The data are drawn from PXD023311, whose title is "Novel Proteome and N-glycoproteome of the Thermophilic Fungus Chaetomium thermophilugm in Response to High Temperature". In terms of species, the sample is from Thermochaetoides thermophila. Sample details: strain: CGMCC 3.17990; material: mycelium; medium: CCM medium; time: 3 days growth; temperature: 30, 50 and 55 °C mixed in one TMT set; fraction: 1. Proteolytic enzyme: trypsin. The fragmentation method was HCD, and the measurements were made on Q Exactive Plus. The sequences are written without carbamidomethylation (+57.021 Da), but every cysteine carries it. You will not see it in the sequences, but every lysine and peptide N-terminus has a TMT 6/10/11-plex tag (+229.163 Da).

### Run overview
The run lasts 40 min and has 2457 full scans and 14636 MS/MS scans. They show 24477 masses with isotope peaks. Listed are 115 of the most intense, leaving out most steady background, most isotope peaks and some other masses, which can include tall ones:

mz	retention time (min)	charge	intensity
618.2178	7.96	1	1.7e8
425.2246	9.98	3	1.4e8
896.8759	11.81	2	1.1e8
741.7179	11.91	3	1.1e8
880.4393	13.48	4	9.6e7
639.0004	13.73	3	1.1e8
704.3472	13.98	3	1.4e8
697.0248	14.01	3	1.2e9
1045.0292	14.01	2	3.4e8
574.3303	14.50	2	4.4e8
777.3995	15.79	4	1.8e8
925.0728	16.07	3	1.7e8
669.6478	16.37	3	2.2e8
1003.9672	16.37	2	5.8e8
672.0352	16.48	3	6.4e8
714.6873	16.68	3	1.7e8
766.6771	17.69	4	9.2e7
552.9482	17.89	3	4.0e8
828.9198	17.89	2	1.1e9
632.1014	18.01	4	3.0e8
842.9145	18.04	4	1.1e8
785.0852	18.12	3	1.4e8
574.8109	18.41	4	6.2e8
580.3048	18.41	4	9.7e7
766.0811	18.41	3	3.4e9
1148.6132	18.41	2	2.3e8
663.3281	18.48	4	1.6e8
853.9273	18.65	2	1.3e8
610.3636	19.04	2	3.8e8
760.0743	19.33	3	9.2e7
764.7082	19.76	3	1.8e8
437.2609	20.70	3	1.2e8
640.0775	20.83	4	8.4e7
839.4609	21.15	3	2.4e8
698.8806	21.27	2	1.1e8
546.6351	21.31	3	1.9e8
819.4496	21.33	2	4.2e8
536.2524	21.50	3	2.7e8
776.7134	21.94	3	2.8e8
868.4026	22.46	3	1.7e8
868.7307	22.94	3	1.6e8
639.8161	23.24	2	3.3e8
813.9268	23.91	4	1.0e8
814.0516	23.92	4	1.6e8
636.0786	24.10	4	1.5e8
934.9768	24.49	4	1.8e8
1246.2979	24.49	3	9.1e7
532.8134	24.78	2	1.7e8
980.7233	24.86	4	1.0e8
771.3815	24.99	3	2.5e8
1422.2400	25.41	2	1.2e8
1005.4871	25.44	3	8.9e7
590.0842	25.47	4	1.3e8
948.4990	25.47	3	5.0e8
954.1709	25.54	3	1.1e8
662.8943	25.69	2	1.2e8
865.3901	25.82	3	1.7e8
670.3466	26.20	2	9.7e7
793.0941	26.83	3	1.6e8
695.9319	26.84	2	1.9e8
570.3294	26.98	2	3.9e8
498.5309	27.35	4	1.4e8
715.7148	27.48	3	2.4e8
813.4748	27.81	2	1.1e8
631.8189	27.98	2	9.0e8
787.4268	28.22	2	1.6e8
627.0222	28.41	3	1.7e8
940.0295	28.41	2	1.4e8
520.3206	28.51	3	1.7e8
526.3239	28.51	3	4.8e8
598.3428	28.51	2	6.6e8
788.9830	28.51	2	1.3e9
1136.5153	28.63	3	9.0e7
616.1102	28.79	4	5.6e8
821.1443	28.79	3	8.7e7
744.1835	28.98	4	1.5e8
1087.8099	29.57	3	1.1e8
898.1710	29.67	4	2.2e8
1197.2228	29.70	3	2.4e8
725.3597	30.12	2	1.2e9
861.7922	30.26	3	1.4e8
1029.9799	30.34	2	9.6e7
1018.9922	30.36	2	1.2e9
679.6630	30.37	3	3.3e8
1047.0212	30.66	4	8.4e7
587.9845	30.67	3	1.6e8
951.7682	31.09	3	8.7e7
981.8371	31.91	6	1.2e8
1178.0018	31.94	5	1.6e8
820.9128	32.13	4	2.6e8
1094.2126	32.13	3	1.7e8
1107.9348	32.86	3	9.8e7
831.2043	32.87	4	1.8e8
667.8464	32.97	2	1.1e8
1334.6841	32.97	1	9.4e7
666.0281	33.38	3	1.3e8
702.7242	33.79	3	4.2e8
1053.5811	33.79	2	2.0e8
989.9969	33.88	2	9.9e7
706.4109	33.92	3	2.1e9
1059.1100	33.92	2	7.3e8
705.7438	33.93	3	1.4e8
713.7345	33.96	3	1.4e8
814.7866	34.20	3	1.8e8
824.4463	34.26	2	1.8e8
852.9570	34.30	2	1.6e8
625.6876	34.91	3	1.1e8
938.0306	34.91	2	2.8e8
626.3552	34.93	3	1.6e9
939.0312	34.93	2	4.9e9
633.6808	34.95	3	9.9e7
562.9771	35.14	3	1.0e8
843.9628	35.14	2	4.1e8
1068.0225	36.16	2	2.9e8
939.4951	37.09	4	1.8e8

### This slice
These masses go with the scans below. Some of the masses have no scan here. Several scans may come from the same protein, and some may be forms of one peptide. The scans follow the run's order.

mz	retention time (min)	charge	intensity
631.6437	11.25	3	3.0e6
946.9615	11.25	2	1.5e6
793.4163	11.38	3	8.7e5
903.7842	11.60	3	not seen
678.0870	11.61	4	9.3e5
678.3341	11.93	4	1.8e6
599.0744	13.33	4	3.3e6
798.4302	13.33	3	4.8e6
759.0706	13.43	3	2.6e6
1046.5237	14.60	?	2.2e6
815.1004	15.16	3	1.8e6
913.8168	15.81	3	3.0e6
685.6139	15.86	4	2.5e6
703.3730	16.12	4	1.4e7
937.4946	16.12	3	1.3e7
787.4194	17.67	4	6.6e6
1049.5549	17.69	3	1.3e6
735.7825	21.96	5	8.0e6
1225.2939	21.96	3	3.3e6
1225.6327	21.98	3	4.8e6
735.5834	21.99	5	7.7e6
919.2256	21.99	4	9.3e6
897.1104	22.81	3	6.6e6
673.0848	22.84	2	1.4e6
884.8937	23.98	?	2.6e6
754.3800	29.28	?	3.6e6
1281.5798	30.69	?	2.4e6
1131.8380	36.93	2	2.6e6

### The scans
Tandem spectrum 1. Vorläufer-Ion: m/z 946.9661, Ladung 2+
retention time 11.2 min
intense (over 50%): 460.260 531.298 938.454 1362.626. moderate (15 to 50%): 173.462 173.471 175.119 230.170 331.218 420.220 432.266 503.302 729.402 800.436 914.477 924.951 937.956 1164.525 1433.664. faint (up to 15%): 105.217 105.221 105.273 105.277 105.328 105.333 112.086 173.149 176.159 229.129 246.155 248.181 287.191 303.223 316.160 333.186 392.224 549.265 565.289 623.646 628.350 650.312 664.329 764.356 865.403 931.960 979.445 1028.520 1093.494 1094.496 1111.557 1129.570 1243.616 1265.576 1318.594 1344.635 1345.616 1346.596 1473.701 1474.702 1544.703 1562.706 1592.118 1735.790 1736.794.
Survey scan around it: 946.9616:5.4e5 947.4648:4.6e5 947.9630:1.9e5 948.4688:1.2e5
Peptide matches:
1. TEAPTANNTNTESSAR	0.99
Protein: Uncharacterized protein (CTHT_0025970, G0S697, Chaetomium thermophilum)
What each peak is: 112.086 = R-NH3 immonium, 175.119 = y1, 229.129 = y2-NH3, 230.170 = intact tag, 246.155 = y2, 303.223 = a1, 316.160 = y3-NH3, 331.218 = b1, 333.186 = y3, 420.220 = y4, 432.266 = a2, 460.260 = b2, 503.302 = a3, 531.298 = b3, 549.265 = y5, 628.350 = b4, 650.312 = y6, 729.402 = b5, 764.356 = y7, 800.436 = b6, 865.403 = y8, 914.477 = b7, 937.956 = precursor-H2O 2+, 938.454 = precursor-NH3 2+, 979.445 = y9, 1028.520 = b8, 1093.494 = y10, 1111.557 = b9-H2O, 1129.570 = b9, 1164.525 = y11, 1243.616 = b10, 1265.576 = y12, 1362.626 = y13, 1433.664 = y14, 1473.701 = b12, 1474.702 = b12 isotope, 1544.703 = y15-H2O, 1562.706 = y15

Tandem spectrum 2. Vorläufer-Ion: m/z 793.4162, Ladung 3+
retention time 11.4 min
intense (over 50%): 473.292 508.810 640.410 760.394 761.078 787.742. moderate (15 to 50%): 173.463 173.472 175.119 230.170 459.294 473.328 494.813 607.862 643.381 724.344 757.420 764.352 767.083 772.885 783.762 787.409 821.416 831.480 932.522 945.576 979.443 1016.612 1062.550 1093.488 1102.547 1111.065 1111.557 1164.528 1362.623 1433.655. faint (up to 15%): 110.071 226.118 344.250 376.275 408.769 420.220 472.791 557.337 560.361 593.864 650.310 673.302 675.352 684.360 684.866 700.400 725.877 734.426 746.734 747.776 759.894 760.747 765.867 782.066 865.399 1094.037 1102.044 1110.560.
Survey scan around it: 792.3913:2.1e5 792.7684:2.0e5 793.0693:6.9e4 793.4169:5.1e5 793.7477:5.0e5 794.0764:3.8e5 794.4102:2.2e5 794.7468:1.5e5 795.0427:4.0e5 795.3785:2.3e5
Against scan 1, the neutral mass is about 485.31 Da heavier. Recurring here: that scan's y6, y7, y8, y9, y10, y11, y13 and y14. Shifted by that mass: that scan's b2 to 945.576 (b4 here), b3 to 1016.612 (b5 here).
Peptide matches:
1. QKTEAPTANNTNTESSAR	0.99
Protein: Uncharacterized protein (CTHT_0025970, G0S697, Chaetomium thermophilum)
What each peak is: 175.119 = y1, 230.170 = intact tag, 408.769 = b3 2+, 420.220 = y4, 473.292 = b4 2+, 508.810 = b5 2+, 557.337 = b6 2+, 607.862 = b7 2+, 643.381 = b8 2+, 650.310 = y6, 673.302 = y13-NH3 2+, 700.400 = b9 2+, 757.420 = b10 2+, 764.352 = y7, 787.409 = precursor-H2O 3+, 787.742 = precursor-NH3 3+, 865.399 = y8, 945.576 = b4, 979.443 = y9, 1016.612 = b5, 1093.488 = y10, 1164.528 = y11, 1362.623 = y13, 1433.655 = y14

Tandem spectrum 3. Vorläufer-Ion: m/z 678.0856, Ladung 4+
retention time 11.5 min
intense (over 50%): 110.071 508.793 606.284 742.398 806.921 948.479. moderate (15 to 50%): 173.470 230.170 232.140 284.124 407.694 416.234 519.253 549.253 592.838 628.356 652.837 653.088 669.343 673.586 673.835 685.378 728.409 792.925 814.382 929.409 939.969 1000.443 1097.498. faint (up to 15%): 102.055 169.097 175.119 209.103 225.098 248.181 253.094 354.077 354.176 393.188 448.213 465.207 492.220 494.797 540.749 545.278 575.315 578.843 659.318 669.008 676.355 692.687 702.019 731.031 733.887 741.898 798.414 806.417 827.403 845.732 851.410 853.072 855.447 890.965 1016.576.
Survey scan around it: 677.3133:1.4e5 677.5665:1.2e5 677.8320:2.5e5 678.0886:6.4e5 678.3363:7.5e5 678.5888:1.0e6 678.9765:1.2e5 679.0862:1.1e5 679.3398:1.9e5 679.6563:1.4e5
Peptide matches:
1. ADENKPAANNEPADHASASEGR	0.99
Protein: RRM domain-containing protein (CTHT_0034440, G0S6C7, Chaetomium thermophilum)
What each peak is: 102.055 = E immonium, 110.071 = H immonium, 169.097 = int(PA), 175.119 = y1, 209.103 = int(HA), 225.098 = int(DH-CO), 230.170 = intact tag, 232.140 = y2, 253.094 = int(DH), 284.124 = int(PAD), 354.176 = int(PAAN), 407.694 = y8 2+, 416.234 = b2, 448.213 = y4, 465.207 = y9 2+, 492.220 = int(PADHA), 508.793 = b5 2+, 519.253 = y5, 545.278 = b3, 549.253 = y11 2+, 592.838 = b7 2+, 606.284 = y6, 628.356 = b8 2+, 659.318 = b4, 673.586 = precursor-H2O 4+, 673.835 = precursor-NH3 4+, 685.378 = b9 2+, 702.019 = b16 3+, 731.031 = b17 3+, 733.887 = b10-NH3 2+, 742.398 = b10 2+, 798.414 = b11-NH3 2+, 806.921 = b11 2+, 814.382 = y8, 855.447 = b12 2+, 890.965 = b13 2+, 929.409 = y9, 939.969 = b14-NH3 2+, 948.479 = b14 2+, 1000.443 = y10, 1016.576 = b5, 1097.498 = y11

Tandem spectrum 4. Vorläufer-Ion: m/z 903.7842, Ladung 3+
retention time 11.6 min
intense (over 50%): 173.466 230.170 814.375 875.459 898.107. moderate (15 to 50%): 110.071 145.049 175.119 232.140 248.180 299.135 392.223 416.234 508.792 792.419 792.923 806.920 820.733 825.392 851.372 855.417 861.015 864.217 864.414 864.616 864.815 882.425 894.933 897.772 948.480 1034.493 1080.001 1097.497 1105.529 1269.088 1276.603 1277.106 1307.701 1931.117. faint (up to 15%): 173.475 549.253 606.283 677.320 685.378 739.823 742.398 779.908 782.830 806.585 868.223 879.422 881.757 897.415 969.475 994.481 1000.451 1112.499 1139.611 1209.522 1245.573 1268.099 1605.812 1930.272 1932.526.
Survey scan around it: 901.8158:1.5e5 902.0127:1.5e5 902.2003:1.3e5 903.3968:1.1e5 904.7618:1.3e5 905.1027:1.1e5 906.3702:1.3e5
The same neutral mass as scan 3, in a different charge state and at about the same time. Recurring here: scan 3's b14 2+, y1, y2, y6, y8, y10, y11 and y11 2+.
Peptide matches:
1. ADENKPAANNEPADHASASEGR	0.99
Protein: RRM domain-containing protein (CTHT_0034440, G0S6C7, Chaetomium thermophilum)
What each peak is: 110.071 = H immonium, 175.119 = y1, 230.170 = intact tag, 232.140 = y2, 416.234 = b2, 508.792 = b5 2+, 549.253 = y11 2+, 606.283 = y6, 677.320 = y7, 685.378 = b9 2+, 742.398 = b10 2+, 806.920 = b11 2+, 814.375 = y8, 897.772 = precursor-H2O 3+, 898.107 = precursor-NH3 3+, 948.480 = b14 2+, 1000.451 = y10, 1097.497 = y11, 1209.522 = y12-NH3, 1268.099 = b21 2+

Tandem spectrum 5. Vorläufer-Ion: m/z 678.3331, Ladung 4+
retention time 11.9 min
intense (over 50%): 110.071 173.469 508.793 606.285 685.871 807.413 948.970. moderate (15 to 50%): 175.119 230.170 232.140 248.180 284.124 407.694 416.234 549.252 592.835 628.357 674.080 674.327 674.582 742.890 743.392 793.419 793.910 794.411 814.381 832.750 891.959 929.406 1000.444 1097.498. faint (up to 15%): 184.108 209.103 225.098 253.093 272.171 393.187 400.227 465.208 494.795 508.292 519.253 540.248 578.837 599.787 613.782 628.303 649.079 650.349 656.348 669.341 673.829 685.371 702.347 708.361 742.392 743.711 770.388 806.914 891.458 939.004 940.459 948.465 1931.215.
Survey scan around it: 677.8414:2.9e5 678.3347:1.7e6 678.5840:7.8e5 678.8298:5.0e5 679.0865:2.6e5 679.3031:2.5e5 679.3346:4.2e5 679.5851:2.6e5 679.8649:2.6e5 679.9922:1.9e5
Compared with scan 4, the neutral mass is about 0.97 Da heavier. The peaks in common include that scan's b5 2+, y1, y2, y6, y8, y10, y11 and y11 2+. Moved by the same mass, divided by the ion's charge: that scan's b9 2+ to 685.871, b10 2+ to 742.890, b11 2+ to 807.413, b14 2+ to 948.970.
Peptide matches:
1. ADENKPAAN(+0.98)NEPADHASASEGR	0.60
2. ADENKPAANN(+0.98)EPADHASASEGR	0.35
The fragments leave the site open.
Protein: RRM domain-containing protein (CTHT_0034440, G0S6C7, Chaetomium thermophilum)
What each peak is, taking the likeliest candidate: 110.071 = H immonium, 175.119 = y1, 209.103 = int(HA), 225.098 = int(DH-CO), 230.170 = intact tag, 232.140 = y2, 253.093 = int(DH), 284.124 = int(PAD), 407.694 = y8 2+, 416.234 = b2, 465.208 = y9 2+, 508.793 = b5 2+, 519.253 = y5, 540.248 = y11-H2O 2+, 549.252 = y11 2+, 592.835 = b7 2+, 606.285 = y6, 628.357 = b8 2+, 673.829 = precursor-H2O 4+, 674.080 = precursor-NH3 4+, 674.327 = precursor-NH3 4+ isotope, 674.582 = precursor-NH3 4+ 2nd isotope, 685.871 = b9 2+, 702.347 = b16 3+, 742.890 = b10 2+, 743.392 = b10 2+ isotope, 807.413 = b11 2+, 814.381 = y8, 891.458 = b13 2+, 891.959 = b13 2+ isotope, 929.406 = y9, 940.459 = b14-NH3 2+, 948.970 = b14 2+, 1000.444 = y10, 1097.498 = y11

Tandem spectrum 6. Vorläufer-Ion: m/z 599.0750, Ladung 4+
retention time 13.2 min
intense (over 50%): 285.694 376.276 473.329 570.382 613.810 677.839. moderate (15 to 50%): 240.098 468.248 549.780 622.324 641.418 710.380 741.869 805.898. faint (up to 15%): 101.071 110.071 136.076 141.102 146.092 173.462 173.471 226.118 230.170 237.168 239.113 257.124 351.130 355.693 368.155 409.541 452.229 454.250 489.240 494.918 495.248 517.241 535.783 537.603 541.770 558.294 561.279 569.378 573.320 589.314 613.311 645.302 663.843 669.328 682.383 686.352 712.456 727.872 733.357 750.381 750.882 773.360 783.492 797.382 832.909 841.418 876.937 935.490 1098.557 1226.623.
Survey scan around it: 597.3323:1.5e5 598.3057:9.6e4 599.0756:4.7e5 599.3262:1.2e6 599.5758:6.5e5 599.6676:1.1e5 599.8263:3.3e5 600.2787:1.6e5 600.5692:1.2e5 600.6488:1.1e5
Peptide matches:
1. QSQHPQYQQQQAAAPPK	0.99
Protein: Pseudouridylate synthase-like protein (CTHT_0004770, G0RXY9, Chaetomium thermophilum)
What each peak is: 101.071 = Q immonium, 110.071 = H immonium, 136.076 = Y immonium, 226.118 = int(PQ), 230.170 = intact tag, 237.168 = y2 2+, 257.124 = int(QQ), 285.694 = y3 2+, 355.693 = b4 2+, 376.276 = y1, 468.248 = b6 2+, 473.329 = y2, 517.241 = int(PQYQ), 549.780 = b7 2+, 570.382 = y3, 573.320 = b3, 613.810 = b8 2+, 641.418 = y4, 645.302 = int(PQYQQ), 669.328 = b9-NH3 2+, 677.839 = b9 2+, 682.383 = a4, 710.380 = b4, 712.456 = y5, 733.357 = b10-NH3 2+, 741.869 = b10 2+, 773.360 = int(PQYQQQ), 783.492 = y6, 797.382 = b11-NH3 2+, 805.898 = b11 2+, 832.909 = b12-NH3 2+, 841.418 = b12 2+, 876.937 = b13 2+, 935.490 = b6, 1098.557 = b7, 1226.623 = b8

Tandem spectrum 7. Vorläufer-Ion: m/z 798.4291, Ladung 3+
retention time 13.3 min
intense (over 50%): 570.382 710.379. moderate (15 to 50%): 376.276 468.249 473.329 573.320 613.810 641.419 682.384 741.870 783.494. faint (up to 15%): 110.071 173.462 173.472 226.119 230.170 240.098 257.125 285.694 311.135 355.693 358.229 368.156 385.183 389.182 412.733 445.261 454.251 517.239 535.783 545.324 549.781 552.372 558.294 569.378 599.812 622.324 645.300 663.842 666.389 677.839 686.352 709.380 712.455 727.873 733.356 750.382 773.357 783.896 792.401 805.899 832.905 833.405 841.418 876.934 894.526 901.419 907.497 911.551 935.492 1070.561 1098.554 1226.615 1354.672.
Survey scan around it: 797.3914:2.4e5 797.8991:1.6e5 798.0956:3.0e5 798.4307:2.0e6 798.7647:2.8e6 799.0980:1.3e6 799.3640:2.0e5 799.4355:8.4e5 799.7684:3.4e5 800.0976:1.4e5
Same neutral mass as scan 6, in a different charge state and at about the same time. Shared peaks include that scan's b13 2+, y1, y2, y3, y3 2+, y4, y5 and y6.
Peptide matches:
1. QSQHPQYQQQQAAAPPK	0.99
Protein: Pseudouridylate synthase-like protein (CTHT_0004770, G0RXY9, Chaetomium thermophilum)
What each peak is: 110.071 = H immonium, 226.119 = int(PQ), 230.170 = intact tag, 257.125 = int(QQ), 285.694 = y3 2+, 355.693 = b4 2+, 358.229 = b1, 376.276 = y1, 385.183 = int(QQQ), 389.182 = int(PQY), 445.261 = b2, 468.249 = b6 2+, 473.329 = y2, 517.239 = int(PQYQ), 545.324 = a3, 549.781 = b7 2+, 552.372 = y3-H2O, 570.382 = y3, 573.320 = b3, 613.810 = b8 2+, 641.419 = y4, 645.300 = int(PQYQQ), 677.839 = b9 2+, 682.384 = a4, 710.379 = b4, 712.455 = y5, 733.356 = b10-NH3 2+, 741.870 = b10 2+, 773.357 = int(PQYQQQ), 783.494 = y6, 805.899 = b11 2+, 832.905 = b12-NH3 2+, 833.405 = b12-NH3 2+ isotope, 841.418 = b12 2+, 876.934 = b13 2+, 894.526 = y7-NH3, 907.497 = a6, 911.551 = y7, 935.492 = b6, 1070.561 = a7, 1098.554 = b7, 1226.615 = b8, 1354.672 = b9

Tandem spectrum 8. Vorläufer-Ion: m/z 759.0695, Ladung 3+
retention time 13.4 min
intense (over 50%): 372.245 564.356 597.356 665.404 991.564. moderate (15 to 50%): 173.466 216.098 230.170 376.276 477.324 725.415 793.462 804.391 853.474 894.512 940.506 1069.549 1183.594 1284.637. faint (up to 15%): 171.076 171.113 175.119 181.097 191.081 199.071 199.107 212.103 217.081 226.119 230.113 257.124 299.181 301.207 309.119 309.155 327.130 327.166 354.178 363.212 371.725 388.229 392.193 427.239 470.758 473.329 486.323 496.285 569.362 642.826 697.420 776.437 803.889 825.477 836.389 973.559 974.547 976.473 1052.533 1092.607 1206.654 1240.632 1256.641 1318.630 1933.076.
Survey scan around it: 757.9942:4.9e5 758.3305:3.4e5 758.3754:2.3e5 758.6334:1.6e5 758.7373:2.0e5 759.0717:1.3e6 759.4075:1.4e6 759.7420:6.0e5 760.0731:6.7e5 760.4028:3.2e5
Peptide matches:
1. AAPQQQSENTPTQTSTK	0.99
Protein: Uncharacterized protein (CTHT_0025970, G0S697, Chaetomium thermophilum)
What each peak is: 171.113 = int(TP-CO), 181.097 = int(TP-H2O), 199.071 = int(SE-H2O), 199.107 = int(TP), 212.103 = int(TQ-H2O), 216.098 = int(QS), 217.081 = int(SE), 226.119 = int(PQ), 230.113 = int(TQ), 230.170 = intact tag, 257.124 = int(QQ), 301.207 = b1, 309.155 = int(PTQ-H2O), 327.166 = int(PTQ), 354.178 = int(PQQ), 372.245 = b2, 376.276 = y1, 388.229 = y5-H2O 2+, 477.324 = y2, 496.285 = y7 2+, 564.356 = y3, 569.362 = a4, 597.356 = b4, 665.404 = y4, 697.420 = a5, 725.415 = b5, 776.437 = y5-NH3, 793.462 = y5, 825.477 = a6, 853.474 = b6, 894.512 = y6, 940.506 = b7, 973.559 = y7-H2O, 991.564 = y7, 1069.549 = b8, 1092.607 = y8, 1183.594 = b9, 1206.654 = y9, 1256.641 = a10, 1284.637 = b10

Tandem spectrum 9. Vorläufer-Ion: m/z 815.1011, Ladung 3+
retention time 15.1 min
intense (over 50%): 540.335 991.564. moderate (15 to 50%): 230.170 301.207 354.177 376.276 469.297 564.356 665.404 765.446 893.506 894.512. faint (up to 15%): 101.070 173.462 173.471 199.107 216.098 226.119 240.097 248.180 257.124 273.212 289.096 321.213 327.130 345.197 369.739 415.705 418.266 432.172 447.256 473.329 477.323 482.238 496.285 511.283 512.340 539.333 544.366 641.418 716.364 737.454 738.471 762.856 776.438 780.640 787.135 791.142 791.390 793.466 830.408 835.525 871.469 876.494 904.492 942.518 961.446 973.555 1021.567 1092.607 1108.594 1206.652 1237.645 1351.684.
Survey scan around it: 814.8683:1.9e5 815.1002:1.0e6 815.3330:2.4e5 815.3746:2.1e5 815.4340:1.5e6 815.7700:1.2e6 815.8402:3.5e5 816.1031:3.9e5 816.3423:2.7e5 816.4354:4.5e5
Relative to scan 8, the neutral mass is about 168.09 Da heavier. Shared peaks include scan 8's y3, y4, y5, y6, y7, y7 2+, y8 and y9. Shifted by that mass: that scan's b2 to 540.335 (b4 here), b4 to 765.446 (b6 here), b5 to 893.506 (b7 here), b6 to 1021.567 (b8 here), b7 to 1108.594 (b9 here).
Peptide matches:
1. APAAPQQQSENTPTQTSTK	0.99
Protein: Uncharacterized protein (CTHT_0025970, G0S697, Chaetomium thermophilum)
What each peak is: 101.070 = Q immonium, 199.107 = int(TP), 216.098 = int(QS), 226.119 = int(PQ), 230.170 = intact tag, 257.124 = int(QQ), 273.212 = a1, 301.207 = b1, 354.177 = int(PQQ), 376.276 = y1, 432.172 = int(SENT), 469.297 = b3, 477.323 = y2, 482.238 = int(PQQQ), 496.285 = y7 2+, 512.340 = a4, 540.335 = b4, 564.356 = y3, 665.404 = y4, 737.454 = a6, 765.446 = b6, 776.438 = y5-NH3, 793.466 = y5, 893.506 = b7, 894.512 = y6, 973.555 = y7-H2O, 991.564 = y7, 1021.567 = b8, 1092.607 = y8, 1108.594 = b9, 1206.652 = y9, 1237.645 = b10, 1351.684 = b11

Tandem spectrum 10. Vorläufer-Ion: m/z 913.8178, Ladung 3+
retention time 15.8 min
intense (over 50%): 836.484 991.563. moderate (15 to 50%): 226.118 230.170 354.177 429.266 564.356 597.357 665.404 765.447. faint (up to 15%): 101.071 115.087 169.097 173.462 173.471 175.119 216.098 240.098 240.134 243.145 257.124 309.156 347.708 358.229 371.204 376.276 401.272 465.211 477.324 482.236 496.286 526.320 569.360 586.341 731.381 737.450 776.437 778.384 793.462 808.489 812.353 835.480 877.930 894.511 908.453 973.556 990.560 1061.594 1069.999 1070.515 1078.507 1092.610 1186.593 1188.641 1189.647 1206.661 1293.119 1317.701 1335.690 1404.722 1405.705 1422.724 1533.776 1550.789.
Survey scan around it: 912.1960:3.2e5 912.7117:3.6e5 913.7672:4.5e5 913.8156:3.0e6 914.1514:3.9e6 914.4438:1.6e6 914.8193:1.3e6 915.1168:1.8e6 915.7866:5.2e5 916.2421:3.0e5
Compared with scan 9, the neutral mass is about 296.15 Da heavier. Shared peaks include that scan's y3, y4, y5, y6, y7, y7 2+, y8 and y9. Moved by the same mass: that scan's b1 to 597.357 (b4 here), b3 to 765.447 (b6 here), b4 to 836.484 (b7 here), b6 to 1061.594 (b9 here), b7 to 1189.647 (b10 here).
Peptide matches:
1. QAPAPAAPQQQSENTPTQTSTK	0.99
Protein: Uncharacterized protein (CTHT_0025970, G0S697, Chaetomium thermophilum)
What each peak is: 101.071 = Q immonium, 169.097 = int(AP), 216.098 = int(QS), 226.118 = int(PQ), 230.170 = intact tag, 240.134 = int(APA), 257.124 = int(QQ), 354.177 = int(PQQ), 358.229 = b1, 376.276 = y1, 401.272 = a2, 429.266 = b2, 477.324 = y2, 482.236 = int(PQQQ), 496.286 = y7 2+, 526.320 = b3, 564.356 = y3, 569.360 = a4, 597.357 = b4, 665.404 = y4, 737.450 = a6, 765.447 = b6, 776.437 = y5-NH3, 793.462 = y5, 808.489 = a7, 836.484 = b7, 894.511 = y6, 973.556 = y7-H2O, 991.563 = y7, 1061.594 = b9, 1092.610 = y8, 1188.641 = y9-H2O, 1189.647 = b10, 1206.661 = y9, 1317.701 = b11, 1335.690 = y10, 1405.705 = y11-NH3, 1422.724 = y11, 1533.776 = b13, 1550.789 = y12

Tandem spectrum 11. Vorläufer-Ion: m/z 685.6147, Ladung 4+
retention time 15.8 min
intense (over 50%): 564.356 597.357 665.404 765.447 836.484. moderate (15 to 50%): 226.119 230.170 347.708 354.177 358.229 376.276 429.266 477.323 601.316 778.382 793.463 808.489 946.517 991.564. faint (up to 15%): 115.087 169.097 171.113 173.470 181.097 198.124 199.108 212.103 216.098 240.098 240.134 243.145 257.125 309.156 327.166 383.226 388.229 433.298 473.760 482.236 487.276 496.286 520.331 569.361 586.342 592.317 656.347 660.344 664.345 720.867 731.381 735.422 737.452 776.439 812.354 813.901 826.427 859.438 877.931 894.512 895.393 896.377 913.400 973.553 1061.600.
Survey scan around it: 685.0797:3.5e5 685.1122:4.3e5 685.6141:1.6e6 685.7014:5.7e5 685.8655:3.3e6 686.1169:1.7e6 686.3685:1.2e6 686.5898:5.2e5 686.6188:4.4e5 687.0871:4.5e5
Same neutral mass as scan 10, at another charge and at about the same time. Recurring here: that scan's y1, y2, y3, y4, y5, y6, y7 and y7 2+.
Peptide matches:
1. QAPAPAAPQQQSENTPTQTSTK	0.99
Protein: Uncharacterized protein (CTHT_0025970, G0S697, Chaetomium thermophilum)
What each peak is: 169.097 = int(AP), 171.113 = int(TP-CO), 181.097 = int(TP-H2O), 198.124 = int(PQ-CO), 199.108 = int(TP), 216.098 = int(QS), 226.119 = int(PQ), 230.170 = intact tag, 240.134 = int(APA), 257.125 = int(QQ), 309.156 = int(PTQ-H2O), 327.166 = int(PTQ), 354.177 = int(PQQ), 358.229 = b1, 376.276 = y1, 388.229 = y5-H2O 2+, 429.266 = b2, 477.323 = y2, 482.236 = int(PQQQ), 487.276 = y7-H2O 2+, 496.286 = y7 2+, 564.356 = y3, 569.361 = a4, 597.357 = b4, 665.404 = y4, 737.452 = a6, 765.447 = b6, 776.439 = y5-NH3, 793.463 = y5, 808.489 = a7, 836.484 = b7, 894.512 = y6, 973.553 = y7-H2O, 991.564 = y7, 1061.600 = b9

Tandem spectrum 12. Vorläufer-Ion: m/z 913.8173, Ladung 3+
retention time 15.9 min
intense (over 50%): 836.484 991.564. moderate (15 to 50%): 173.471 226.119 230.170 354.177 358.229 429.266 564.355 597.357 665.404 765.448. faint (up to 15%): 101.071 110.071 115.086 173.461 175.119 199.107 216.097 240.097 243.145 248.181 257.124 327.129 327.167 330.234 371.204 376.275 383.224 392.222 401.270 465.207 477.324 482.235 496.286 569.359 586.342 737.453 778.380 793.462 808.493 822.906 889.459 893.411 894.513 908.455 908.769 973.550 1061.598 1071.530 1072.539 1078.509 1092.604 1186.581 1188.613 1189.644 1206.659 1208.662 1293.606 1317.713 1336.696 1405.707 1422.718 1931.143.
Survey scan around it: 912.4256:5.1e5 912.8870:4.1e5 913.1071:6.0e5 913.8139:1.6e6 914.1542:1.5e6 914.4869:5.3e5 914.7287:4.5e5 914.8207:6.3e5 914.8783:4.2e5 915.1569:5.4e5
The same neutral mass as scan 11, in a different charge state and at about the same time. The peaks in common include scan 11's y1, y2, y3, y4, y5, y6, y7 and y7 2+.
Peptide matches:
1. QAPAPAAPQQQSENTPTQTSTK	0.99
Protein: Uncharacterized protein (CTHT_0025970, G0S697, Chaetomium thermophilum)
What each peak is: 101.071 = Q immonium, 199.107 = int(TP), 216.097 = int(QS), 226.119 = int(PQ), 230.170 = intact tag, 257.124 = int(QQ), 327.167 = int(PTQ), 330.234 = a1, 354.177 = int(PQQ), 358.229 = b1, 376.275 = y1, 401.270 = a2, 429.266 = b2, 477.324 = y2, 482.235 = int(PQQQ), 496.286 = y7 2+, 564.355 = y3, 569.359 = a4, 597.357 = b4, 665.404 = y4, 737.453 = a6, 765.448 = b6, 793.462 = y5, 808.493 = a7, 836.484 = b7, 894.513 = y6, 973.550 = y7-H2O, 991.564 = y7, 1061.598 = b9, 1092.604 = y8, 1189.644 = b10, 1206.659 = y9, 1317.713 = b11, 1405.707 = y11-NH3, 1422.718 = y11

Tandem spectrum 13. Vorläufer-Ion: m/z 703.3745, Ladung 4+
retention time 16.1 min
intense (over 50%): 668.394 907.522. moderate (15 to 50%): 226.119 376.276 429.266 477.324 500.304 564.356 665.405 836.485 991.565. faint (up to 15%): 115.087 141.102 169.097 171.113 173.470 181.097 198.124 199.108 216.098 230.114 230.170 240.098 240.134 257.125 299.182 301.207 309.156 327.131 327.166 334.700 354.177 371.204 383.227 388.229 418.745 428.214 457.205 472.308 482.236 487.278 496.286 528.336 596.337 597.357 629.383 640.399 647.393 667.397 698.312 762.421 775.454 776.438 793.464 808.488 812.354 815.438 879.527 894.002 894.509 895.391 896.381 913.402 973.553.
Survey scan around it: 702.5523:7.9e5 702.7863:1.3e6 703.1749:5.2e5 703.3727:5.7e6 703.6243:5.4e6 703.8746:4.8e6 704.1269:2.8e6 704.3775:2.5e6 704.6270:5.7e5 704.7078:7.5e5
Relative to scan 10, the neutral mass is about 71.04 Da heavier. The peaks in common include scan 10's y1, y2, y3, y4, y5, y6, y7 and y7 2+. Moved by the same mass: that scan's b1 to 429.266 (b2 here), b2 to 500.304 (b3 here), b3 to 597.357 (b4 here), b4 to 668.394 (b5 here), b6 to 836.485 (b7 here).
Peptide matches:
1. AQAPAPAAPQQQSENTPTQTSTK	0.99
Protein: Uncharacterized protein (CTHT_0025970, G0S697, Chaetomium thermophilum)
What each peak is: 141.102 = int(AP-CO), 169.097 = int(AP), 171.113 = int(TP-CO), 181.097 = int(TP-H2O), 198.124 = int(PQ-CO), 199.108 = int(TP), 216.098 = int(QS), 226.119 = int(PQ), 230.114 = int(TQ), 230.170 = intact tag, 240.134 = int(APA), 257.125 = int(QQ), 301.207 = b1, 309.156 = int(PTQ-H2O), 327.166 = int(PTQ), 354.177 = int(PQQ), 376.276 = y1, 388.229 = y5-H2O 2+, 428.214 = int(TPTQ), 429.266 = b2, 472.308 = a3, 477.324 = y2, 482.236 = int(PQQQ), 487.278 = y7-H2O 2+, 496.286 = y7 2+, 500.304 = b3, 564.356 = y3, 597.357 = b4, 640.399 = a5, 647.393 = y4-H2O, 665.405 = y4, 668.394 = b5, 698.312 = int(PQQQSE), 775.454 = y5-H2O, 776.438 = y5-NH3, 793.464 = y5, 808.488 = a7, 836.485 = b7, 879.527 = a8, 894.509 = y6, 907.522 = b8, 973.553 = y7-H2O, 991.565 = y7

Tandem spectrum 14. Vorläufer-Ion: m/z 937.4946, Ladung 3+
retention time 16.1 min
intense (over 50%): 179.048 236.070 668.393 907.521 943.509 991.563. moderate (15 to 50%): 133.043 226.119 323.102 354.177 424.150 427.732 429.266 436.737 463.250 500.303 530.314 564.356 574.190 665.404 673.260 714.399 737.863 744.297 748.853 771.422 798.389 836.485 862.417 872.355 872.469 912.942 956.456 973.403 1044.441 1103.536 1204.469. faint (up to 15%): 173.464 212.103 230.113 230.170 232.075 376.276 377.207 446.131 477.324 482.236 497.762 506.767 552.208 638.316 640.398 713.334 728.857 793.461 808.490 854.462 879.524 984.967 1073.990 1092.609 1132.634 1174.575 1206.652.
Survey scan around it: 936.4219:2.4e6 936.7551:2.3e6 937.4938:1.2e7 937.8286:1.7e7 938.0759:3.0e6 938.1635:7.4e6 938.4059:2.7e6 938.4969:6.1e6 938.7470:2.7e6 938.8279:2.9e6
The same neutral mass as scan 13, at another charge and at about the same time. The peaks in common include scan 13's b7, b8, y1, y2, y3, y4, y5 and y7.
Peptide matches:
1. AQAPAPAAPQQQSENTPTQTSTK	0.99
Protein: Uncharacterized protein (CTHT_0025970, G0S697, Chaetomium thermophilum)
What each peak is: 230.170 = intact tag, 354.177 = int(PQQ), 376.276 = y1, 429.266 = b2, 477.324 = y2, 482.236 = int(PQQQ), 500.303 = b3, 564.356 = y3, 640.398 = a5, 665.404 = y4, 668.393 = b5, 793.461 = y5, 808.490 = a7, 836.485 = b7, 879.524 = a8, 907.521 = b8, 991.563 = y7, 1092.609 = y8, 1132.634 = b10, 1206.652 = y9

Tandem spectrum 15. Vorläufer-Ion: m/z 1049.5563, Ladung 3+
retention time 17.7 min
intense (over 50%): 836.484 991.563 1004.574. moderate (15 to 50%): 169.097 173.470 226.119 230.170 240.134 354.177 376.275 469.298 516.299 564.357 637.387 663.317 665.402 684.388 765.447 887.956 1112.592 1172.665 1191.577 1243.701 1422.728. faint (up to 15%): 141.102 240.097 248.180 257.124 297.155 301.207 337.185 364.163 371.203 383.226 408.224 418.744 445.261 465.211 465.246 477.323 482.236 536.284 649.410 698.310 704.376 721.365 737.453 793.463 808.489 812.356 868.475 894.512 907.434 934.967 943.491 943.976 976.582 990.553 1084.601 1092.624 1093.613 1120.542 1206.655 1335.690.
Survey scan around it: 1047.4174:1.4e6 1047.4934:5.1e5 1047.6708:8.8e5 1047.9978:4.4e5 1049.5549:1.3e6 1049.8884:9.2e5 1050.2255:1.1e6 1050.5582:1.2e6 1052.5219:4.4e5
Relative to scan 13, the neutral mass is about 336.18 Da heavier. The peaks in common include that scan's b1, y1, y2, y3, y4, y5, y6 and y7. Shifted by that mass: scan 13's b2 to 765.447 (b6 here), b3 to 836.484 (b7 here), b5 to 1004.574 (b9 here), b7 to 1172.665 (b11 here), b8 to 1243.701 (b12 here).
Peptide matches:
1. APAPAQAPAPAAPQQQSENTPTQTSTK	0.99
Protein: Uncharacterized protein (CTHT_0025970, G0S697, Chaetomium thermophilum)
What each peak is: 141.102 = int(PA-CO), 169.097 = int(PA), 226.119 = int(PQ), 230.170 = intact tag, 240.134 = int(APA), 257.124 = int(QQ), 297.155 = int(PAQ), 301.207 = b1, 337.185 = int(PAPA), 354.177 = int(PQQ), 376.275 = y1, 408.224 = int(PAPAA), 465.246 = int(PAPAQ), 469.298 = b3, 477.323 = y2, 482.236 = int(PQQQ), 536.284 = int(PAPAQA), 564.357 = y3, 637.387 = b5, 665.402 = y4, 698.310 = int(PQQQSE), 737.453 = a6, 765.447 = b6, 793.463 = y5, 808.489 = a7, 836.484 = b7, 894.512 = y6, 943.976 = y15-NH3 2+, 976.582 = a9, 991.563 = y7, 1004.574 = b9, 1084.601 = b10-NH3, 1172.665 = b11, 1206.655 = y9, 1243.701 = b12, 1335.690 = y10, 1422.728 = y11

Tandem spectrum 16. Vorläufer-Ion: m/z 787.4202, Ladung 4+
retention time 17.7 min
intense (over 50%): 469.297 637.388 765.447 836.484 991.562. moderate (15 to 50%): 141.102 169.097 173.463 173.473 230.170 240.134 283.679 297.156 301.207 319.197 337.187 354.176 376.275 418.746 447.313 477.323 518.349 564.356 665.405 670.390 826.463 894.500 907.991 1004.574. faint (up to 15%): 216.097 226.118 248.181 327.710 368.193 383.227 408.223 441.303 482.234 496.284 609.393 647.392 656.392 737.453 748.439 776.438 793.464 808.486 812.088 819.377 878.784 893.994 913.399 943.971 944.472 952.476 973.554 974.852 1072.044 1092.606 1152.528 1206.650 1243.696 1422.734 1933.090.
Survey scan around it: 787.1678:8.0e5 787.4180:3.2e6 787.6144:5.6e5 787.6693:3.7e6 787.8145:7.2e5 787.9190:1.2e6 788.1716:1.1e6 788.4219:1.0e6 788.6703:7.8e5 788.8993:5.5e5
Same neutral mass as scan 15, at another charge and at about the same time. The peaks in common include that scan's y2, y3, y4, y5, y6, y7, y9 and y11.
Peptide matches:
1. APAPAQAPAPAAPQQQSENTPTQTSTK	0.99
Protein: Uncharacterized protein (CTHT_0025970, G0S697, Chaetomium thermophilum)
What each peak is: 141.102 = int(PA-CO), 169.097 = int(PA), 216.097 = int(QS), 226.118 = int(PQ), 230.170 = intact tag, 240.134 = int(APA), 297.156 = int(PAQ), 301.207 = b1, 337.187 = int(PAPA), 354.176 = int(PQQ), 368.193 = int(APAQ), 376.275 = y1, 408.223 = int(PAPAA), 441.303 = a3, 469.297 = b3, 477.323 = y2, 482.234 = int(PQQQ), 496.284 = y7 2+, 564.356 = y3, 609.393 = a5, 637.388 = b5, 647.392 = y4-H2O, 665.405 = y4, 737.453 = a6, 765.447 = b6, 776.438 = y5-NH3, 793.464 = y5, 808.486 = a7, 836.484 = b7, 894.500 = y6, 943.971 = y15-NH3 2+, 944.472 = y15-NH3 2+ isotope, 952.476 = y15 2+, 973.554 = y7-H2O, 991.562 = y7, 1004.574 = b9, 1072.044 = y18 2+, 1092.606 = y8, 1206.650 = y9, 1243.696 = b12, 1422.734 = y11

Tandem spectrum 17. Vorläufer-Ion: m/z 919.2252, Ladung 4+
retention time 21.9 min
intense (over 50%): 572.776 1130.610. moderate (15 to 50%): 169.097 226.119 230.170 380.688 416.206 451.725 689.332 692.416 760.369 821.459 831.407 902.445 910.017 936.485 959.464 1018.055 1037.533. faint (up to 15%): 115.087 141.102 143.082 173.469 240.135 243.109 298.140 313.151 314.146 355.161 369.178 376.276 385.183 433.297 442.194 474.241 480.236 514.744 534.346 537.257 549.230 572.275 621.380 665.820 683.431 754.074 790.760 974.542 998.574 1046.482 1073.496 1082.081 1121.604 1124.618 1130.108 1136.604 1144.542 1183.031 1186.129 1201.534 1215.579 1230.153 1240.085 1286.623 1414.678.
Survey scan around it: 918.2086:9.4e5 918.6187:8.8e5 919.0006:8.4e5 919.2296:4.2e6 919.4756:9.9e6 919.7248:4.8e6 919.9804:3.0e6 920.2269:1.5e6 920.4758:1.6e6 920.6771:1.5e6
Peptide matches:
1. EDSGAAAAGNAAAQPQSEPLKDVTN(+0.98)EASTGK	0.99
Protein: RRM domain-containing protein (CTHT_0034440, G0S6C7, Chaetomium thermophilum)
What each peak is: 115.087 = int(AA-CO), 143.082 = int(AA), 226.119 = int(QP), 230.170 = intact tag, 243.109 = int(AGN), 313.151 = int(PQS), 314.146 = int(AAGN), 376.276 = y1, 433.297 = y2, 442.194 = int(PQSE), 474.241 = b2, 534.346 = y3, 621.380 = y4, 683.431 = int(PLKD), 689.332 = b5, 692.416 = y5, 754.074 = y17 3+, 760.369 = b6, 821.459 = y6, 831.407 = b7, 902.445 = b8, 910.017 = y13 2+, 936.485 = y7, 959.464 = b9, 974.542 = y14 2+, 1018.055 = y15 2+, 1037.533 = y8, 1082.081 = y16 2+, 1121.604 = y17-H2O 2+, 1130.610 = y17 2+, 1136.604 = y9, 1144.542 = b11, 1186.129 = y18-NH3 2+, 1215.579 = b12, 1230.153 = y19 2+, 1286.623 = b13, 1414.678 = b14

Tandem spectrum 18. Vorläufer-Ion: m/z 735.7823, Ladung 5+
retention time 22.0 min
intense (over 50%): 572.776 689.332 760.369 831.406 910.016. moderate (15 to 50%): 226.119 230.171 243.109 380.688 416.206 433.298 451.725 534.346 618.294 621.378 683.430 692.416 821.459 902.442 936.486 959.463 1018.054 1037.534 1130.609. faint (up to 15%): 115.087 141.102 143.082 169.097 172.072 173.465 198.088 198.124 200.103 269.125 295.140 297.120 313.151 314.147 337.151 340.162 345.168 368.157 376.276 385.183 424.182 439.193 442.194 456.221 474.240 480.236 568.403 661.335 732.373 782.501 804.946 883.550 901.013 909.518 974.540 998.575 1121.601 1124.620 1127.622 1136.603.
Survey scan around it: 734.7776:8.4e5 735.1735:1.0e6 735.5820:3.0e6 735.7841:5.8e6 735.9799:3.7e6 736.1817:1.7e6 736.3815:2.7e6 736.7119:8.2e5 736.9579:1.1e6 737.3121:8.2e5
Peptide matches:
1. EDSGAAAAGNAAAQPQSEPLKDVTN(+0.98)EASTGK with an M+1 precursor	0.85
Protein: RRM domain-containing protein (CTHT_0034440, G0S6C7, Chaetomium thermophilum)
What each peak is: 115.087 = int(AA-CO), 143.082 = int(AA), 172.072 = int(GN), 198.124 = int(QP-CO), 200.103 = int(AQ), 226.119 = int(QP), 230.171 = intact tag, 243.109 = int(AGN), 295.140 = int(PQS-H2O), 313.151 = int(PQS), 314.147 = int(AAGN), 376.276 = y1, 433.298 = y2, 442.194 = int(PQSE), 474.240 = b2, 534.346 = y3, 568.403 = int(PLK), 618.294 = b4, 621.378 = y4, 661.335 = a5, 683.430 = int(PLKD), 689.332 = b5, 692.416 = y5, 732.373 = a6, 760.369 = b6, 782.501 = int(PLKDV), 804.946 = y11 2+, 821.459 = y6, 831.406 = b7, 883.550 = int(PLKDVT), 901.013 = y13-H2O 2+, 902.442 = b8, 910.016 = y13 2+, 936.486 = y7, 959.463 = b9, 974.540 = y14 2+, 1018.054 = y15 2+, 1037.534 = y8, 1121.601 = y17-H2O 2+, 1130.609 = y17 2+, 1136.603 = y9

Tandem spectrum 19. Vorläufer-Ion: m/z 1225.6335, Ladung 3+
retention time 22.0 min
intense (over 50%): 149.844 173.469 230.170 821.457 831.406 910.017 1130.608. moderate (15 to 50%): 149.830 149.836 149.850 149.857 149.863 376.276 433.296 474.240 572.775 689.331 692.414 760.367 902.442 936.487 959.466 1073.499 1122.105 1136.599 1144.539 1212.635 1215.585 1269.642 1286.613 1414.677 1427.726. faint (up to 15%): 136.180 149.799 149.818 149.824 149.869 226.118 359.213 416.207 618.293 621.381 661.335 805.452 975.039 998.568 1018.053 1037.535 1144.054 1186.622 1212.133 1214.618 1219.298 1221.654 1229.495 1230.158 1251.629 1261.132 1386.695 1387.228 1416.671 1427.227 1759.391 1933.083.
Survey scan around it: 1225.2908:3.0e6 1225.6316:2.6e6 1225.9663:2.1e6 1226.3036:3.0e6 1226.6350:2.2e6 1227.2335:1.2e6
Peptide matches:
1. EDSGAAAAGNAAAQPQSEPLKDVTN(+0.98)EASTGK with an M+1 precursor	0.90
Protein: RRM domain-containing protein (CTHT_0034440, G0S6C7, Chaetomium thermophilum)
What each peak is: 226.118 = int(QP), 230.170 = intact tag, 359.213 = b1, 376.276 = y1, 433.296 = y2, 474.240 = b2, 618.293 = b4, 621.381 = y4, 661.335 = a5, 689.331 = b5, 692.414 = y5, 760.367 = b6, 821.457 = y6, 831.406 = b7, 902.442 = b8, 910.017 = y13 2+, 936.487 = y7, 959.466 = b9, 1018.053 = y15 2+, 1037.535 = y8, 1073.499 = b10, 1122.105 = y17-NH3 2+, 1130.608 = y17 2+, 1136.599 = y9, 1144.539 = b11, 1212.133 = b21 2+, 1212.635 = b21 2+ isotope, 1215.585 = b12, 1219.298 = precursor-H2O 3+, 1230.158 = y19 2+, 1251.629 = y10, 1261.132 = b22-NH3 2+, 1269.642 = b22 2+, 1286.613 = b13, 1414.677 = b14, 1427.227 = b25 2+, 1427.726 = b25 2+ isotope

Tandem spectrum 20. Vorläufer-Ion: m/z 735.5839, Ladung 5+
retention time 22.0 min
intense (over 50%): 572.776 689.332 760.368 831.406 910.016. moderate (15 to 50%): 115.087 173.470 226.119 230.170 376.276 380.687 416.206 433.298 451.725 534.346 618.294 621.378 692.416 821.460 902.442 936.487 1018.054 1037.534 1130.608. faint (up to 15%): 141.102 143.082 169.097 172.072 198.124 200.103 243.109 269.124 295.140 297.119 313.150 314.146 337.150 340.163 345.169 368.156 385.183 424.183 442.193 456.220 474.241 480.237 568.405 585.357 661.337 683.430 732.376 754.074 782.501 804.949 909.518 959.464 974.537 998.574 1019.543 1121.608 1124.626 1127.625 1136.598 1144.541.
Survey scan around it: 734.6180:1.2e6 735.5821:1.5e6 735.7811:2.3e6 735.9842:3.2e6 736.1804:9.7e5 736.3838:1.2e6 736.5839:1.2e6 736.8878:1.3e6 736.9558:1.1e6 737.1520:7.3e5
Same neutral mass as scan 17, at another charge and at about the same time. Shared peaks include scan 17's y7, y8, y9, y13 2+, y14 2+, y15 2+, y17 2+ and y17 3+.
Peptide matches:
1. EDSGAAAAGNAAAQPQSEPLKDVTN(+0.98)EASTGK	0.99
Protein: RRM domain-containing protein (CTHT_0034440, G0S6C7, Chaetomium thermophilum)
What each peak is: 115.087 = int(AA-CO), 143.082 = int(AA), 172.072 = int(GN), 198.124 = int(QP-CO), 200.103 = int(AQ), 226.119 = int(QP), 230.170 = intact tag, 243.109 = int(AGN), 295.140 = int(PQS-H2O), 313.150 = int(PQS), 314.146 = int(AAGN), 376.276 = y1, 433.298 = y2, 442.193 = int(PQSE), 474.241 = b2, 534.346 = y3, 568.405 = int(PLK), 618.294 = b4, 621.378 = y4, 661.337 = a5, 683.430 = int(PLKD), 689.332 = b5, 692.416 = y5, 732.376 = a6, 754.074 = y17 3+, 760.368 = b6, 782.501 = int(PLKDV), 804.949 = y11 2+, 821.460 = y6, 831.406 = b7, 902.442 = b8, 910.016 = y13 2+, 936.487 = y7, 959.464 = b9, 974.537 = y14 2+, 1018.054 = y15 2+, 1019.543 = y27 3+, 1037.534 = y8, 1121.608 = y17-H2O 2+, 1130.608 = y17 2+, 1136.598 = y9, 1144.541 = b11

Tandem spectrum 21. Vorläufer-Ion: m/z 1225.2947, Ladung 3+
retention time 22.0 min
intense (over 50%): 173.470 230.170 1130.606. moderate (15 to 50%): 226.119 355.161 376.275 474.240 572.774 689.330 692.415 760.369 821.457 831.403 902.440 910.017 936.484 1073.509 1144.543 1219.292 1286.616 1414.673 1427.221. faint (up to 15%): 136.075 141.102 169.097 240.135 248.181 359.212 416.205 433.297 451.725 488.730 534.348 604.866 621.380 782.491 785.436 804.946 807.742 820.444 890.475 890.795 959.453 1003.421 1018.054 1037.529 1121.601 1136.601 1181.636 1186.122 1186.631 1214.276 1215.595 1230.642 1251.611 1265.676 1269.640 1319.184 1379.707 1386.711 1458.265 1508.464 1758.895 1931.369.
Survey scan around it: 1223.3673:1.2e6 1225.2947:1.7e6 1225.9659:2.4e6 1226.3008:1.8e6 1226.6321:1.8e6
The same neutral mass as scan 17, at another charge and at about the same time. Recurring here: scan 17's y5, y6, y7, y8, y9, y13 2+, y15 2+ and y17 2+.
Peptide matches:
1. EDSGAAAAGNAAAQPQSEPLKDVTN(+0.98)EASTGK	0.99
Protein: RRM domain-containing protein (CTHT_0034440, G0S6C7, Chaetomium thermophilum)
What each peak is: 226.119 = int(QP), 230.170 = intact tag, 359.212 = b1, 376.275 = y1, 433.297 = y2, 474.240 = b2, 534.348 = y3, 621.380 = y4, 689.330 = b5, 692.415 = y5, 760.369 = b6, 804.946 = y11 2+, 821.457 = y6, 831.403 = b7, 902.440 = b8, 910.017 = y13 2+, 936.484 = y7, 959.453 = b9, 1018.054 = y15 2+, 1037.529 = y8, 1073.509 = b10, 1121.601 = y17-H2O 2+, 1130.606 = y17 2+, 1136.601 = y9, 1144.543 = b11, 1186.122 = y18-NH3 2+, 1186.631 = y18-NH3 2+ isotope, 1215.595 = b12, 1219.292 = precursor-H2O 3+, 1265.676 = y20 2+, 1269.640 = b22 2+, 1286.616 = b13, 1319.184 = b23 2+, 1386.711 = y23 2+, 1414.673 = b14, 1427.221 = b25 2+

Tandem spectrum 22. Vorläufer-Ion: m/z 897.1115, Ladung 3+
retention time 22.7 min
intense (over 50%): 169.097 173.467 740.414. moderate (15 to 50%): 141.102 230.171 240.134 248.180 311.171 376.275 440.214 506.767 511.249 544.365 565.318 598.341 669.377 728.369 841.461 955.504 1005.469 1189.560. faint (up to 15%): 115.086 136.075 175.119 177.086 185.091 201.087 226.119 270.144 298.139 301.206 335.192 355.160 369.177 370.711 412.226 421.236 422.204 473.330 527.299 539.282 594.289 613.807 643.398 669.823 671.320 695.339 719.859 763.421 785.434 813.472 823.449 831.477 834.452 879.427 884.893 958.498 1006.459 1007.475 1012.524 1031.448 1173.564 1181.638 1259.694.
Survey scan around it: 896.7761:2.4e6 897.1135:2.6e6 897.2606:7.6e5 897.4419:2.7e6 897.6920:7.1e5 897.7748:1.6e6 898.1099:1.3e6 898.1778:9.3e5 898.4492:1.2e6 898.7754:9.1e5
Peptide matches:
1. APEAAATNGTENVAPAAAEATTTTASA with an M+1 precursor	0.90
Protein: RRM domain-containing protein (CTHT_0034440, G0S6C7, Chaetomium thermophilum)
What each peak is: 177.086 = y2, 230.171 = intact tag, 240.134 = int(APA), 298.139 = int(PEA), 301.206 = b1, 311.171 = int(APAA), 369.177 = int(PEAA), 440.214 = int(PEAAA), 511.249 = int(PAAAEA), 527.299 = b3, 598.341 = b4, 669.377 = b5, 740.414 = b6, 823.449 = b7-H2O, 841.461 = b7, 955.504 = b8, 1012.524 = b9

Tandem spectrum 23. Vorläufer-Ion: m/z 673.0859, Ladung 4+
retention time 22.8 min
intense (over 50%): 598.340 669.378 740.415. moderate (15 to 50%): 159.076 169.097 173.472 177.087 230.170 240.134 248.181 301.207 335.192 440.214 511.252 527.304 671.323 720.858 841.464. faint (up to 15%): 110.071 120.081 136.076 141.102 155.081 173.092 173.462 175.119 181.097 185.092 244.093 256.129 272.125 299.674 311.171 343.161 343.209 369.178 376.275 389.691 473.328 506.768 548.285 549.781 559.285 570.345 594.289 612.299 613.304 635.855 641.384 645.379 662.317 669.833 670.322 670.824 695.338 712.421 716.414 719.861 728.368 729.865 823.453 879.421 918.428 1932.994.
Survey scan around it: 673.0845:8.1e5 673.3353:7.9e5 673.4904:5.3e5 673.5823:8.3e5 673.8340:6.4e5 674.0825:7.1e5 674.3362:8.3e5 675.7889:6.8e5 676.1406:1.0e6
Peptide matches:
1. APEAAATNGTENVAPAAAEATTTTASA with an M+1 precursor	0.90
Protein: RRM domain-containing protein (CTHT_0034440, G0S6C7, Chaetomium thermophilum)
What each peak is: 159.076 = y2-H2O, 177.087 = y2, 230.170 = intact tag, 240.134 = int(APA), 272.125 = int(EAA), 301.207 = b1, 311.171 = int(APAA), 343.161 = int(ENV), 369.178 = int(PEAA), 440.214 = int(PEAAA), 511.252 = int(PAAAEA), 527.304 = b3, 570.345 = a4, 598.340 = b4, 641.384 = a5, 669.378 = b5, 712.421 = a6, 740.415 = b6, 823.453 = b7-H2O, 841.464 = b7

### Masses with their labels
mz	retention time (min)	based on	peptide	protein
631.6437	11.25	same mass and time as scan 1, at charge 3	TEAPTANNTNTESSAR	Uncharacterized protein (G0S697)
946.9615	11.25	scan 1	TEAPTANNTNTESSAR	Uncharacterized protein (G0S697)
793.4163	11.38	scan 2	QKTEAPTANNTNTESSAR	Uncharacterized protein (G0S697)
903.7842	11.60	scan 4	ADENKPAANNEPADHASASEGR	RRM domain-containing protein (G0S6C7)
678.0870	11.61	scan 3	ADENKPAANNEPADHASASEGR	RRM domain-containing protein (G0S6C7)
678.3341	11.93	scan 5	ADENKPAAN(+0.98)NEPADHASASEGR (site uncertain)	RRM domain-containing protein (G0S6C7)
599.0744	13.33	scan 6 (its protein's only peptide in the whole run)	QSQHPQYQQQQAAAPPK	Pseudouridylate synthase-like protein (G0RXY9) (rests on one peptide)
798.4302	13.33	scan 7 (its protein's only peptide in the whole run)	QSQHPQYQQQQAAAPPK	Pseudouridylate synthase-like protein (G0RXY9) (rests on one peptide)
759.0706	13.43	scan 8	AAPQQQSENTPTQTSTK	Uncharacterized protein (G0S697)
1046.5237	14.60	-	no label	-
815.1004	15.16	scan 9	APAAPQQQSENTPTQTSTK	Uncharacterized protein (G0S697)
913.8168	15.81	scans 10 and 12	QAPAPAAPQQQSENTPTQTSTK	Uncharacterized protein (G0S697)
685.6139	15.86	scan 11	QAPAPAAPQQQSENTPTQTSTK	Uncharacterized protein (G0S697)
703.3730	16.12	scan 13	AQAPAPAAPQQQSENTPTQTSTK	Uncharacterized protein (G0S697)
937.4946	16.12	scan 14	AQAPAPAAPQQQSENTPTQTSTK	Uncharacterized protein (G0S697)
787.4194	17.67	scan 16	APAPAQAPAPAAPQQQSENTPTQTSTK	Uncharacterized protein (G0S697)
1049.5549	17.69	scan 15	APAPAQAPAPAAPQQQSENTPTQTSTK	Uncharacterized protein (G0S697)
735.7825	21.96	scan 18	EDSGAAAAGNAAAQPQSEPLKDVTN(+0.98)EASTGK with an M+1 precursor	RRM domain-containing protein (G0S6C7)
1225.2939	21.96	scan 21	EDSGAAAAGNAAAQPQSEPLKDVTN(+0.98)EASTGK	RRM domain-containing protein (G0S6C7)
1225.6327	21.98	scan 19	EDSGAAAAGNAAAQPQSEPLKDVTN(+0.98)EASTGK with an M+1 precursor	RRM domain-containing protein (G0S6C7)
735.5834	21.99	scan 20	EDSGAAAAGNAAAQPQSEPLKDVTN(+0.98)EASTGK	RRM domain-containing protein (G0S6C7)
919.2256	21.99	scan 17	EDSGAAAAGNAAAQPQSEPLKDVTN(+0.98)EASTGK	RRM domain-containing protein (G0S6C7)
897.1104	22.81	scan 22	APEAAATNGTENVAPAAAEATTTTASA with an M+1 precursor	RRM domain-containing protein (G0S6C7)
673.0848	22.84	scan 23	APEAAATNGTENVAPAAAEATTTTASA with an M+1 precursor	RRM domain-containing protein (G0S6C7)
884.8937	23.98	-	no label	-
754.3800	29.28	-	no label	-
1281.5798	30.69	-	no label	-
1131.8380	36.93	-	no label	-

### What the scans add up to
- Scans 1, 2, 8, 9, 10, 11, 12, 13, 14, 15 and 16: 7 peptides of Uncharacterized protein (CTHT_0025970, G0S697, Chaetomium thermophilum). These scans cover residues 18-35 and 344-370 of its 530 residues.
- Scans 3, 4, 5, 17, 18, 19, 20, 21, 22 and 23: 3 peptides of RRM domain-containing protein (CTHT_0034440, G0S6C7, Chaetomium thermophilum). These scans cover residues 32-53, 183-213 and 343-369 of its 369 residues.